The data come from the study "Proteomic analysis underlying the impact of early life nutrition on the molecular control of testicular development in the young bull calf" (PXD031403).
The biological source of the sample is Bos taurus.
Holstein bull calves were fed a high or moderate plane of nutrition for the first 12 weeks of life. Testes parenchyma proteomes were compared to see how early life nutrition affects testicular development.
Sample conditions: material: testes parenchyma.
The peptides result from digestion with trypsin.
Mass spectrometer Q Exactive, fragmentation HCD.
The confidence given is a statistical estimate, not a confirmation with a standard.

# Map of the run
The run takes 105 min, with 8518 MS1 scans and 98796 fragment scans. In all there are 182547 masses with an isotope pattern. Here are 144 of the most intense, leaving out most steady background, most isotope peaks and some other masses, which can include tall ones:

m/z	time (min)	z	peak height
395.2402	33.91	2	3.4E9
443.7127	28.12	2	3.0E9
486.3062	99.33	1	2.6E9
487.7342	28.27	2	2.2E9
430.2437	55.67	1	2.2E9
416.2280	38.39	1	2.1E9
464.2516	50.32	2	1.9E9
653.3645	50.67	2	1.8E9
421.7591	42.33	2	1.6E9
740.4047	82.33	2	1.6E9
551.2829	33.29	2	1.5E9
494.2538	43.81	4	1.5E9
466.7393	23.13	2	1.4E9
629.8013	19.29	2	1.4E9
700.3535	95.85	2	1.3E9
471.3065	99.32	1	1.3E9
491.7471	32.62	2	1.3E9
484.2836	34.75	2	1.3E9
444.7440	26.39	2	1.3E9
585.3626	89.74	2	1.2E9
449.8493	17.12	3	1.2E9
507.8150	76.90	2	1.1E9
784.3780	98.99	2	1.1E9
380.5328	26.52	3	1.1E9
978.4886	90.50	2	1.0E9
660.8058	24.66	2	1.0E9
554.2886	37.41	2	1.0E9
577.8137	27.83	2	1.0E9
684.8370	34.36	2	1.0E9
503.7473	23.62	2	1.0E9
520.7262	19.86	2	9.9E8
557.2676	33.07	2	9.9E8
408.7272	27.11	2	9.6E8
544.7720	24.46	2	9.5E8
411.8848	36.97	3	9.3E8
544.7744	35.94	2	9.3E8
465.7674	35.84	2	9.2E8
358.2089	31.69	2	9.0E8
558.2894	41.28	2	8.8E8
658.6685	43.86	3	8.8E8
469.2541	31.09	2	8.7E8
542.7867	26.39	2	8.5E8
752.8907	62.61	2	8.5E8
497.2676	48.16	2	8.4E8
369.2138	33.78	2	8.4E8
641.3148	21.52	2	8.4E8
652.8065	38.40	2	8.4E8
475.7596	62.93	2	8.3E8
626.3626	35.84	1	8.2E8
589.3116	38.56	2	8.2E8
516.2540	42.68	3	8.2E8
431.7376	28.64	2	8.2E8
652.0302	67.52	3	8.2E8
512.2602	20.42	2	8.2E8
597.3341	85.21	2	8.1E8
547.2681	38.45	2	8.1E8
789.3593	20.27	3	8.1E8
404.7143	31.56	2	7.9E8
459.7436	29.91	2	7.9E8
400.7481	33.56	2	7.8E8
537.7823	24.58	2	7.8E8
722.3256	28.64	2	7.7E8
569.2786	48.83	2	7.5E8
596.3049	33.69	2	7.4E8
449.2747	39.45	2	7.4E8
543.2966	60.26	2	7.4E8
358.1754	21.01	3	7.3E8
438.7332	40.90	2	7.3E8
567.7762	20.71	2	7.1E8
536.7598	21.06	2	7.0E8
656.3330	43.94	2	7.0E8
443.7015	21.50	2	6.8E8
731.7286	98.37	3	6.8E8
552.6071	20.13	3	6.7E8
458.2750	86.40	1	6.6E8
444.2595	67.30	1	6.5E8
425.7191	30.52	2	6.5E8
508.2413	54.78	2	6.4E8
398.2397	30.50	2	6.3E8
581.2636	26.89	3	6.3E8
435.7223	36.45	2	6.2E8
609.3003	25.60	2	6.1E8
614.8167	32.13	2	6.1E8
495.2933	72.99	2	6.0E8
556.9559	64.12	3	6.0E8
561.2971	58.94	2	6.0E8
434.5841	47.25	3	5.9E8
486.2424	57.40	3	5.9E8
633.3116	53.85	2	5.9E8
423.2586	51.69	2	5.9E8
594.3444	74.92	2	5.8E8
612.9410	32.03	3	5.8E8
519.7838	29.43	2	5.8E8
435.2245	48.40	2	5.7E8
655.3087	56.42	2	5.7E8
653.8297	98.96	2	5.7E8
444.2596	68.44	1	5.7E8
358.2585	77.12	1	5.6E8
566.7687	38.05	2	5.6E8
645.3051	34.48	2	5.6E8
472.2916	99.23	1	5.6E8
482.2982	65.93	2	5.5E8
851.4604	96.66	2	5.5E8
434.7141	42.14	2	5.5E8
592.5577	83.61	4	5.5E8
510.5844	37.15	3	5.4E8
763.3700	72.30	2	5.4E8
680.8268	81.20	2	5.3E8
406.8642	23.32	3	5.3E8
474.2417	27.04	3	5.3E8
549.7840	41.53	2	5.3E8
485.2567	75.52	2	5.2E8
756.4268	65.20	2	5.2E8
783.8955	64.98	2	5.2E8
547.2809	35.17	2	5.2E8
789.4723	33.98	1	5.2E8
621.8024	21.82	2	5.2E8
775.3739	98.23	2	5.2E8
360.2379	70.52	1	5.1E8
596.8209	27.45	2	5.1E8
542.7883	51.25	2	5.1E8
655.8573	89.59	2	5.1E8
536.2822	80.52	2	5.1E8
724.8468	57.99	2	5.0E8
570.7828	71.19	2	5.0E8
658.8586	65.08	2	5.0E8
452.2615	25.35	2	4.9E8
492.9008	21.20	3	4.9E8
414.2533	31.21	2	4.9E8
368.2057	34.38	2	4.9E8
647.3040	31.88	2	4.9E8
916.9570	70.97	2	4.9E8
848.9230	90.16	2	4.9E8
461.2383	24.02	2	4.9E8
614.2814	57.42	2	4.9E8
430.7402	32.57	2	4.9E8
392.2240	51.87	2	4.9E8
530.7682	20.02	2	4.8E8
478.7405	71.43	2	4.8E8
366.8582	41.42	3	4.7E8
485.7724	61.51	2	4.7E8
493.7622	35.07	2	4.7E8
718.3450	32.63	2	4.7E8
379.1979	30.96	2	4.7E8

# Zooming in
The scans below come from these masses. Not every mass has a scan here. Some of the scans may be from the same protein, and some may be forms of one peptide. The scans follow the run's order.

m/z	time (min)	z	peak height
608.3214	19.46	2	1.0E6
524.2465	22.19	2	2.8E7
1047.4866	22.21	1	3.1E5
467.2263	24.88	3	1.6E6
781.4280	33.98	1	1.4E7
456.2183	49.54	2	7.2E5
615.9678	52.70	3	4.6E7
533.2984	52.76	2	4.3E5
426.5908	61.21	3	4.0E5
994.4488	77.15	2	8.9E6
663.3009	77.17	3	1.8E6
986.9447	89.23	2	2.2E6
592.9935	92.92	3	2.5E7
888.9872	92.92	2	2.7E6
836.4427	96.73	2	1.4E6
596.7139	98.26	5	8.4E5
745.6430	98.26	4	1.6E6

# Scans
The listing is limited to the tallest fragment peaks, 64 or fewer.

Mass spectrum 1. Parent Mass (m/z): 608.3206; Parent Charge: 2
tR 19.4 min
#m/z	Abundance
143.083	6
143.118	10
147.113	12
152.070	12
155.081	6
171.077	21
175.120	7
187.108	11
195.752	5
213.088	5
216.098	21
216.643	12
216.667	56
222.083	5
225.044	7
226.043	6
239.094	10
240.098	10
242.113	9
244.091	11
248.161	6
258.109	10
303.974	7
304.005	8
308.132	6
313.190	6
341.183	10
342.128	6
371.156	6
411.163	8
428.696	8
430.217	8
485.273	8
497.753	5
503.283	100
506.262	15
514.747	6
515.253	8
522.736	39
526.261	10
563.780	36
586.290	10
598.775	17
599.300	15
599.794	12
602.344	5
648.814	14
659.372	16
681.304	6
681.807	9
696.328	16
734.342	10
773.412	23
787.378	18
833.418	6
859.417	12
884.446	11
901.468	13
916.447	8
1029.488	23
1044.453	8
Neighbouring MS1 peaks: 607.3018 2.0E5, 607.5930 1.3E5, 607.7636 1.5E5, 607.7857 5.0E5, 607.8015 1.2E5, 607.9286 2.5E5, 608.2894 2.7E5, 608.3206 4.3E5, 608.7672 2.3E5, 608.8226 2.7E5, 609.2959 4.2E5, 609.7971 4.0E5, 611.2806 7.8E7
Ranked matches:
1) VSQQNGVPGTTK (confidence 99%)
From: Elongation of very long chain fatty acids protein 1 (ELOVL1, F6QT14)
Annotation: y1 = 147.113 | b2 = 187.108 | y2 = 248.161 | y5-H2O = 485.273 | y5 = 503.283 | y10-H2O++ = 506.262 | y6 = 602.344 | y7 = 659.372 | b7-NH3 = 696.328 | y8 = 773.412 | y9-NH3 = 884.446 | y9 = 901.468

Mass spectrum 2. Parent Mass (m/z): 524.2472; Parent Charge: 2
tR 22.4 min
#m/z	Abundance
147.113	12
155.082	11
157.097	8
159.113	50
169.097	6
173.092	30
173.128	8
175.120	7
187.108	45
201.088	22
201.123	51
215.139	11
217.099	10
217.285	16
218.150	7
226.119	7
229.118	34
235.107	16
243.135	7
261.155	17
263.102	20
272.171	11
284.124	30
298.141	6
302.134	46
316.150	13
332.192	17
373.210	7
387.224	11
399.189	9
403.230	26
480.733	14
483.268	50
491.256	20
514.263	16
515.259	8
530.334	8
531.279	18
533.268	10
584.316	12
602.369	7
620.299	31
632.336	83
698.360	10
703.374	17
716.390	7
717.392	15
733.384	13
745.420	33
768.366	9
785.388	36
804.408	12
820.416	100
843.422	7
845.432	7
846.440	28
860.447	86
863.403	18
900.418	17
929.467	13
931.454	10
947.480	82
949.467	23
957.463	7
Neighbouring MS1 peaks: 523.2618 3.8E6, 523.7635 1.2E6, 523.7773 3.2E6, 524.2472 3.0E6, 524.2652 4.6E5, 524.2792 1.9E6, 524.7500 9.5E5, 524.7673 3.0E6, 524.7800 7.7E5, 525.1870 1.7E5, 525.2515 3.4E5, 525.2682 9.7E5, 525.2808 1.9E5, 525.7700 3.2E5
Ranked matches:
1) FDSNTPNPR (confidence 90%)
From: MHC class I heavy chain (O78034)
Annotation: y1 = 175.120 | a2 = 235.107 | b2 = 263.102 | y2 = 272.171 | y4 = 483.268 | y5 = 584.316 | y6 = 698.360 | y7-NH3 = 768.366 | y7 = 785.388 | y8 = 900.418
Probable second peptide in the scan: VSDLTQAANK (2+, m/z 523.78): y1 = 147.113 | b2 = 187.108 | y2 = 261.155 | b3 = 302.134 | y3 = 332.192 | y4 = 403.230 | y6 = 632.336 | y7 = 745.420 | y8 = 860.447 | y9 = 947.480

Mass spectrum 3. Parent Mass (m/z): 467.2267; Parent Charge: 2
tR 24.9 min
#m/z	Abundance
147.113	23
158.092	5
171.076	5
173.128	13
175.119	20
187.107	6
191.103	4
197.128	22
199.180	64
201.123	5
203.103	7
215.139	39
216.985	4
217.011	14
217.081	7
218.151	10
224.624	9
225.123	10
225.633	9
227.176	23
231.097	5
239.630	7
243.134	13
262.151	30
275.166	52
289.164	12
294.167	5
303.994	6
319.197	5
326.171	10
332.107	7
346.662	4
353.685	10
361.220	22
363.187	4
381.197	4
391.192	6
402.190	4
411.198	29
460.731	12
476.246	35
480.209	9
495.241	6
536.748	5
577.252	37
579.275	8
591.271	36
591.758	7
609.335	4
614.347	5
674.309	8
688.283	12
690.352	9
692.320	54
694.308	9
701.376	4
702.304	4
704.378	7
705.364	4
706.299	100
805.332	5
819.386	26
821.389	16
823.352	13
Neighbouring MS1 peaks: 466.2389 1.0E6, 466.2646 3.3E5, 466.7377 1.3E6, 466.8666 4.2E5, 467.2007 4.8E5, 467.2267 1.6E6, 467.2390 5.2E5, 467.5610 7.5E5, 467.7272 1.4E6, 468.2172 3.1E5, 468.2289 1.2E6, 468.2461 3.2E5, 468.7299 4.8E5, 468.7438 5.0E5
Ranked matches: no peptide assigned

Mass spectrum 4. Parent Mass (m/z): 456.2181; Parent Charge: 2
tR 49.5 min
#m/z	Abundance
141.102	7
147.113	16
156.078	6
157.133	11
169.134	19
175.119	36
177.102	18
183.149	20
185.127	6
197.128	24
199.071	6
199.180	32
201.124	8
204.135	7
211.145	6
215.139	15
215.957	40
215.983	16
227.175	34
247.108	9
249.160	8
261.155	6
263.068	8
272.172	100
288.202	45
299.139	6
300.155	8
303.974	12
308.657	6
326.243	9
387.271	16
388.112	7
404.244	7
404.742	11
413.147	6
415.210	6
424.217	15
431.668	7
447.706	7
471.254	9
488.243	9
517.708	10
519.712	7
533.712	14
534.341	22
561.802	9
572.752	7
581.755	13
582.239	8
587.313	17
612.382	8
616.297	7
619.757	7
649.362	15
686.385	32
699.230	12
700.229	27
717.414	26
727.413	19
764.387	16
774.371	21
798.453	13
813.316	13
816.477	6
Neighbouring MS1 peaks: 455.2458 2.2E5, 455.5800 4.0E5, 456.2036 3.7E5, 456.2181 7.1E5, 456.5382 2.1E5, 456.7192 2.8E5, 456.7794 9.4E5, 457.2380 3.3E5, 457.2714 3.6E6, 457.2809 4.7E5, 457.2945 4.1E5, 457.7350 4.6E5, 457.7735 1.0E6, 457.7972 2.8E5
Ranked matches:
1) M[Oxidation]DDFVLR (confidence 99%)
From: SID1 transmembrane family member 2 (SIDT2, F1MVZ5)
Annotation: y1 = 175.119 | b2-CH4SO = 199.071 | b2 = 263.068 | y2 = 288.202 | y3 = 387.271 | p-CH4SO++ = 424.217 | p-NH3++ = 447.706 | y4 = 534.341 | y5 = 649.362 | y6 = 764.387

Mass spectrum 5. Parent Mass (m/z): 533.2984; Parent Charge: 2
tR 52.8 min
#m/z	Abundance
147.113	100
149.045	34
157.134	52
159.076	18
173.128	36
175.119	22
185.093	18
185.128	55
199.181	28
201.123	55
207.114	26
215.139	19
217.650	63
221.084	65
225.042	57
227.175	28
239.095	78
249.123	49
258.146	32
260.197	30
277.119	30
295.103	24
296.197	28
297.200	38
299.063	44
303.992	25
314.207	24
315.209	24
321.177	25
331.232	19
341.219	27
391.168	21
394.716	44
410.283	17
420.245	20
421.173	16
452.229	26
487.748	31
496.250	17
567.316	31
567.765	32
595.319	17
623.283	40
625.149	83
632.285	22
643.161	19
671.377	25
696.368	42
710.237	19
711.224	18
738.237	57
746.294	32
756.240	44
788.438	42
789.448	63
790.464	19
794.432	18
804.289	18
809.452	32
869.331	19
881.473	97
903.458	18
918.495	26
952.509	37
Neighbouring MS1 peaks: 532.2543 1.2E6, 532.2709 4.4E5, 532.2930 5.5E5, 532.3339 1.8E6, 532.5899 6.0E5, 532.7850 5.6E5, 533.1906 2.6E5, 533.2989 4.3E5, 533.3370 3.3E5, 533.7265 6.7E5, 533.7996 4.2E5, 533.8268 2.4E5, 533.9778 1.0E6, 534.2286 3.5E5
Ranked matches:
1) LASGGLFVSSK (confidence 99%)
From: Thymopoietin (TMPO, F1MCA8)
Annotation: y1 = 147.113 | a2 = 157.134 | b2 = 185.128 | y3 = 321.177 | y4 = 420.245 | y5 = 567.316 | y8 = 794.432 | y9 = 881.473 | y10 = 952.509

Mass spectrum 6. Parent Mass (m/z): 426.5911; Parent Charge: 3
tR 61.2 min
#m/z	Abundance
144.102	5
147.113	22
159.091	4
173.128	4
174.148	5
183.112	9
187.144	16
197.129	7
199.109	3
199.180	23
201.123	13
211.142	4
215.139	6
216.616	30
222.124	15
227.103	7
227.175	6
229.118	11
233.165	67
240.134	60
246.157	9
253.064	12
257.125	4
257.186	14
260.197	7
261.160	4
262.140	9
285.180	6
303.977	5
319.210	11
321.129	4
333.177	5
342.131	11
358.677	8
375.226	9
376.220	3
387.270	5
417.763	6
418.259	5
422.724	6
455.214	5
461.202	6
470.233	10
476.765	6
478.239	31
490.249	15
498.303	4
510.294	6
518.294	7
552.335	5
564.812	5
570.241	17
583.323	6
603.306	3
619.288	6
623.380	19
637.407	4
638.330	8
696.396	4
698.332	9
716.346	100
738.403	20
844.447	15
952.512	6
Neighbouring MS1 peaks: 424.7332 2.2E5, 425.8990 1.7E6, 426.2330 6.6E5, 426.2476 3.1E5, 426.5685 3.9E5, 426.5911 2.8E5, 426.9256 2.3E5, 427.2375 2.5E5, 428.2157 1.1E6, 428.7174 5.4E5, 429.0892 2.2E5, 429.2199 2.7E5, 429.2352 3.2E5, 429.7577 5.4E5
Ranked matches:
1) LIVGAQLIHADK (confidence 90%)
From: Heterochromatin protein 1-binding protein 3 (HP1BP3, Q08DU9)
Annotation: y1 = 147.113 | a2 = 199.180 | b2 = 227.175 | y2 = 262.140 | y3 = 333.177 | y4 = 470.233 | y9++ = 476.765 | y5 = 583.323 | y6 = 696.396 | y9 = 952.512

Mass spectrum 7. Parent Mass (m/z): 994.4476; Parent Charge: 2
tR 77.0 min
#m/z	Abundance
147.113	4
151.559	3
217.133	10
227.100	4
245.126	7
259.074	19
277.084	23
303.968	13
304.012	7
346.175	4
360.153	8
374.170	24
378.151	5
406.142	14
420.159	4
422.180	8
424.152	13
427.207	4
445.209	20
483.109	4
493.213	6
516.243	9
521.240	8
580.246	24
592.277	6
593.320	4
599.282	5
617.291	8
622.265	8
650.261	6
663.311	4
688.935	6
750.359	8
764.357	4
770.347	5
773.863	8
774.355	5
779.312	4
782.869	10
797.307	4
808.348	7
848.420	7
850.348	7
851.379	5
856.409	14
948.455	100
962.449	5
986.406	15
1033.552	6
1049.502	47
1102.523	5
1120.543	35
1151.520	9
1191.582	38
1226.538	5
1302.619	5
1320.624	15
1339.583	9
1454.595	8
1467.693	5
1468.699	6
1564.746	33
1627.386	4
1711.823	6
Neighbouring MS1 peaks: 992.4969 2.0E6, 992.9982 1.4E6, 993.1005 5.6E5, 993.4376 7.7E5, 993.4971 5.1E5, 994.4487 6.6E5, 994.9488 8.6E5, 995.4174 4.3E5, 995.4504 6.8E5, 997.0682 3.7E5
Ranked matches:
1) EM[Oxidation]FPFEAATPTGISASC[Carbamidomethyl]R (confidence 99%)
From: Thymopoietin (TMPO, F1MCA8)
Annotation: FP-CO internal = 217.133 | FP internal = 245.126 | b2-H2O = 259.074 | b2 = 277.084 | b3-CH4SO = 360.153 | PFE internal = 374.170 | b3-H2O = 406.142 | y3 = 422.180 | b3 = 424.152 | PFEA internal = 445.209 | y4 = 493.213 | y10-H2O++ = 516.243 | FPFE internal = 521.240 | y5 = 580.246 | PFEAAT internal = 617.291 | b5-H2O = 650.261 | y7 = 750.359 | y15-H2O++ = 773.863 | y15-NH3++ = 774.355 | b6-H2O = 779.312 | y15++ = 782.869 | b6 = 797.307 | b7-H2O = 850.348 | y16++ = 856.409 | y9 = 948.455 | p-CH4SO++ = 962.449 | y10 = 1049.502 | y11-H2O = 1102.523 | y11 = 1120.543 | y12 = 1191.582 | y13-H2O = 1302.619 | y13 = 1320.624 | y14 = 1467.693 | y14 13C = 1468.699 | y15 = 1564.746 | y16 = 1711.823

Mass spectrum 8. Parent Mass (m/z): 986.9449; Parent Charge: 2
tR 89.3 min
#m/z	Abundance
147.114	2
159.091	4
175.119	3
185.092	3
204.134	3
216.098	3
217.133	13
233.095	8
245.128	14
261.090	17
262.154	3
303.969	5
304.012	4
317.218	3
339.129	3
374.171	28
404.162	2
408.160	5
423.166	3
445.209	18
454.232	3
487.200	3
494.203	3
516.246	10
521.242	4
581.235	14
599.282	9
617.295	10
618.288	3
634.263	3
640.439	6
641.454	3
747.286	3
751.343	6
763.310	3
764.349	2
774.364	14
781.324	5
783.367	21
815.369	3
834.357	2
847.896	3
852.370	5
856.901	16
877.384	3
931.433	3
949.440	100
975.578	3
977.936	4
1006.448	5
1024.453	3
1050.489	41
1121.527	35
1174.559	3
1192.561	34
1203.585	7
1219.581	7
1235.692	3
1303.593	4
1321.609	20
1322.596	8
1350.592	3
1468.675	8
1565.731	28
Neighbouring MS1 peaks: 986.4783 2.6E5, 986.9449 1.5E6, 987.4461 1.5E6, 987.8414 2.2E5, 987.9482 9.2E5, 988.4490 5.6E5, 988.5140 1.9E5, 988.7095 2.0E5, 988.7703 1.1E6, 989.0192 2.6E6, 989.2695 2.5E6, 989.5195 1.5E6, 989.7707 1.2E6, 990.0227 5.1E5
Ranked matches: no reliable match

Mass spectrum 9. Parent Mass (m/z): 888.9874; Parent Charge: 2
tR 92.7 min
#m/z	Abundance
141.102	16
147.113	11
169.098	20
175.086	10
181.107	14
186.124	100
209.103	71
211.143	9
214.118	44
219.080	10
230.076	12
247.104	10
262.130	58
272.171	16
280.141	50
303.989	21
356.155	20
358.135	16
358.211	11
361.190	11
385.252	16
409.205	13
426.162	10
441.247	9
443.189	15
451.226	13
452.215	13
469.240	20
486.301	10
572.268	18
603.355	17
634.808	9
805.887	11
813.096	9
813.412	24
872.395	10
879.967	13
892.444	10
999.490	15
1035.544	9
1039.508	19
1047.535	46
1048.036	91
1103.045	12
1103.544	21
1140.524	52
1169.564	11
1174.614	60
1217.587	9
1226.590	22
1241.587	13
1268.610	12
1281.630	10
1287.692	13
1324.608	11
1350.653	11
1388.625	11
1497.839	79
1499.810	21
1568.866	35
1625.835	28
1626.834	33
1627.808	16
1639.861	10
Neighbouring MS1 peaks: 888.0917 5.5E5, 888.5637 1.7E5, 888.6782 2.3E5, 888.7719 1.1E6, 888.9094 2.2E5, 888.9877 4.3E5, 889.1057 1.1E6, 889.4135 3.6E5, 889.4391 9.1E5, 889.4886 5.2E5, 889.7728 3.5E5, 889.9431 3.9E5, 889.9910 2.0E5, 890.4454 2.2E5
Ranked matches:
1) HAAPILPITEFSDIPR (confidence 90%)
From: Thymopoietin (TMPO, F1MCA8)
Annotation: a2 = 181.107 | b2 = 209.103 | b3-H2O = 262.130 | y2 = 272.171 | b3 = 280.141 | y3 = 385.252 | b6 = 603.355 | p-H2O++ = 879.967 | y10 = 1174.614 | y11 = 1287.692 | y13 = 1497.839 | y14 = 1568.866

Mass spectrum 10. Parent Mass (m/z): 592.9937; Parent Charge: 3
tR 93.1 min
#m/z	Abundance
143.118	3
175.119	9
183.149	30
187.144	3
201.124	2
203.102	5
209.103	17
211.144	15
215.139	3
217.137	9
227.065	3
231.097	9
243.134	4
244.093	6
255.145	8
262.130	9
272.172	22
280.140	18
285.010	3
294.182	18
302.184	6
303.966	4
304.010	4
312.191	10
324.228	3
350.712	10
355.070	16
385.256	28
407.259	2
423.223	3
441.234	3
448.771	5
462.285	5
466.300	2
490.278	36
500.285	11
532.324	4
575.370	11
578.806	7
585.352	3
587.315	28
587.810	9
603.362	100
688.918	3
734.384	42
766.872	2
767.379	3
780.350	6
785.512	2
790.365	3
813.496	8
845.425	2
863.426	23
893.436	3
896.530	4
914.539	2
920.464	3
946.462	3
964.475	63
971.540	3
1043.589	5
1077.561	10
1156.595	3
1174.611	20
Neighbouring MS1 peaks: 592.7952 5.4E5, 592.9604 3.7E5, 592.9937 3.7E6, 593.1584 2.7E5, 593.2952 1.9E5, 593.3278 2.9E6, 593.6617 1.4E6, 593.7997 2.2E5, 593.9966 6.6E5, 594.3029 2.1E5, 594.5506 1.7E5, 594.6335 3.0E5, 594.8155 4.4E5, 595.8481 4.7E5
Same neutral mass as scan 9, at another charge and at about the same time. Recurring here: scan 9's b2, b3, b6, y2, y3 and y10.
Ranked matches:
1) HAAPILPITEFSDIPR (confidence 99%)
From: Thymopoietin (TMPO, F1MCA8)
Annotation: y1 = 175.119 | PI-CO internal = 183.149 | IT-CO internal = 187.144 | TE-CO internal = 203.102 | b2 = 209.103 | PI internal = 211.144 | IT internal = 215.139 | TE internal = 231.097 | y2-NH3 = 255.145 | b3-H2O = 262.130 | y2 = 272.172 | b3 = 280.140 | PIT-H2O internal = 294.182 | b6++ = 302.184 | PIT internal = 312.191 | PIL internal = 324.228 | b7++ = 350.712 | y3 = 385.256 | PITE internal = 441.234 | b9-H2O++ = 448.771 | a5 = 462.285 | b5 = 490.278 | y4 = 500.285 | a6 = 575.370 | y10-H2O++ = 578.806 | b6-H2O = 585.352 | y5 = 587.315 | y10++ = 587.810 | b6 = 603.362 | y6 = 734.384 | b8 = 813.496 | y7 = 863.426 | b9-H2O = 896.530 | b9 = 914.539 | y8-H2O = 946.462 | y8 = 964.475 | b10 = 1043.589 | y9 = 1077.561 | y10-H2O = 1156.595 | y10 = 1174.611

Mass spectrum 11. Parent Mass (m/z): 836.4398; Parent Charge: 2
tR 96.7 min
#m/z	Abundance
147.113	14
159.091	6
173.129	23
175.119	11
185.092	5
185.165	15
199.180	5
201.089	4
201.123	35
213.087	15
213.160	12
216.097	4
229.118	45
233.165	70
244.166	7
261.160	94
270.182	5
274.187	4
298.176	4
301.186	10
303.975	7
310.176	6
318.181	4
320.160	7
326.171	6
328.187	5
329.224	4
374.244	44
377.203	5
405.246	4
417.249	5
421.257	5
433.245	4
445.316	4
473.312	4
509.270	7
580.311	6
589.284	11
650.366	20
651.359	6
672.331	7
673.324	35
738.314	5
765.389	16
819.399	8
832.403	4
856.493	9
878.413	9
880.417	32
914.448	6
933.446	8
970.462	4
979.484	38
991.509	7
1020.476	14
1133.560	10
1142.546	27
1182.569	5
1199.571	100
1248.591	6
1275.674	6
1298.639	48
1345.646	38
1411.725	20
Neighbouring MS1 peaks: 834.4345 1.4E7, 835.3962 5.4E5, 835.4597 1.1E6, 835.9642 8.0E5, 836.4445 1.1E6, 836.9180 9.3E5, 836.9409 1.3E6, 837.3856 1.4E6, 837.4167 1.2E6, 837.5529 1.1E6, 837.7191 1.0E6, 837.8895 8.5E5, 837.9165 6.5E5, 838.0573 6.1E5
Ranked matches:
1) FIIVGYVDDTQFVR (confidence 99%)
From: MHC class I heavy chain (O78034)
Annotation: y1 = 175.119 | IV-CO internal = 185.165 | IV internal = 213.160 | a2 = 233.165 | b2 = 261.160 | IVG internal = 270.182 | y2 = 274.187 | VGY internal = 320.160 | b3 = 374.244 | y3 = 421.257 | IVGY internal = 433.245 | a4 = 445.316 | b4 = 473.312 | y5 = 650.366 | y6 = 765.389 | y7 = 880.417 | y8 = 979.484 | y9 = 1142.546 | y10 = 1199.571 | y11 = 1298.639 | y12 = 1411.725

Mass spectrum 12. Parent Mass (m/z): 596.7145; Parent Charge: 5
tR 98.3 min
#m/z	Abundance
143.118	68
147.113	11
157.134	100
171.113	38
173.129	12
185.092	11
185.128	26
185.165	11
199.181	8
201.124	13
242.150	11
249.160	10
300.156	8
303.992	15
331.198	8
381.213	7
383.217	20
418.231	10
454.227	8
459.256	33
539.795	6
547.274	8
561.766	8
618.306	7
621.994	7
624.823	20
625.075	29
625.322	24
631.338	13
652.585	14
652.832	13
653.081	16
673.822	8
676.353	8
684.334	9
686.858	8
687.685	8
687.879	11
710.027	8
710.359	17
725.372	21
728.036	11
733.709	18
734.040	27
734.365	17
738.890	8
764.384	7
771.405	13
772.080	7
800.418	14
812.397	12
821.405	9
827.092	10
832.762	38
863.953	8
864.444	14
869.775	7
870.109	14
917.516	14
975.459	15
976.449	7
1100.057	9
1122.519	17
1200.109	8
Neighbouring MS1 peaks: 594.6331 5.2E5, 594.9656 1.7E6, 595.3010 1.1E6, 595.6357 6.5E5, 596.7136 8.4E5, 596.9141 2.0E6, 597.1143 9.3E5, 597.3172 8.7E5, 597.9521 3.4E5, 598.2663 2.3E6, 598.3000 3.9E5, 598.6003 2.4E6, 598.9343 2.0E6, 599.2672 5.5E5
Ranked matches:
1) AIGIEPSLATYHHIIQLFYQHESPSK (confidence 99%)
From: Small ribosomal subunit protein mS39 (PTCD3, Q2KI62)
Annotation: IG-CO internal = 143.118 | y1 = 147.113 | a2 = 157.134 | IG internal = 171.113 | SL-CO internal = 173.129 | PS internal = 185.092 | b2 = 185.128 | SL internal = 201.124 | b3 = 242.150 | GIE internal = 300.156 | y3 = 331.198 | y4 = 418.231 | y5 = 547.274 | y9++ = 561.766 | y10++ = 618.306 | y15+++ = 621.994 | y11-NH3++ = 673.822 | y16+++ = 676.353 | y6 = 684.334 | b13-H2O++ = 686.858 | y17+++ = 710.027 | y17+++ 13C = 710.359 | y18+++ = 733.709 | y18+++ 13C = 734.040 | y12++ = 738.890 | y19+++ = 771.405 | y20+++ = 800.418 | y7 = 812.397 | y21+++ = 832.762 | y14++ = 863.953 | y8 = 975.459 | y18++ = 1100.057 | y9 = 1122.519 | y20++ = 1200.109

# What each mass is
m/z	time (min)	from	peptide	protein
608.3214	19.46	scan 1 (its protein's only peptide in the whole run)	VSQQNGVPGTTK	ELOVL1 (rests on one peptide)
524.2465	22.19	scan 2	FDSNTPNPR	MHC class I heavy chain (O78034)
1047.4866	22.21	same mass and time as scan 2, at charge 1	FDSNTPNPR	MHC class I heavy chain (O78034)
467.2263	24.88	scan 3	not assigned	-
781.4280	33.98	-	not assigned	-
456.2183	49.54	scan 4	M[Oxidation]DDFVLR	SIDT2
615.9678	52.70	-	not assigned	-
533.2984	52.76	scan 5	LASGGLFVSSK	TMPO
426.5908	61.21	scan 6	LIVGAQLIHADK	HP1BP3
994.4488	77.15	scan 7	EM[Oxidation]FPFEAATPTGISASC[Carbamidomethyl]R	TMPO
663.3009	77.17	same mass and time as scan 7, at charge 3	EM[Oxidation]FPFEAATPTGISASC[Carbamidomethyl]R	TMPO
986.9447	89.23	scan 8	not assigned	-
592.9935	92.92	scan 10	HAAPILPITEFSDIPR	TMPO
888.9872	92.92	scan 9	HAAPILPITEFSDIPR	TMPO
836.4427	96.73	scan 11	FIIVGYVDDTQFVR	MHC class I heavy chain (O78034)
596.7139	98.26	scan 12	AIGIEPSLATYHHIIQLFYQHESPSK	PTCD3
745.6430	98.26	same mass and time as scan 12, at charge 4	AIGIEPSLATYHHIIQLFYQHESPSK	PTCD3

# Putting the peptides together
- Scans 2 and 11: 2 peptides of MHC class I heavy chain (O78034). These scans cover residues 28-50 of its 343 residues.
- Scans 5, 7, 9 and 10: 3 peptides of Thymopoietin (TMPO, F1MCA8). These scans cover residues 267-277, 502-517 and 545-562 of its 652 residues.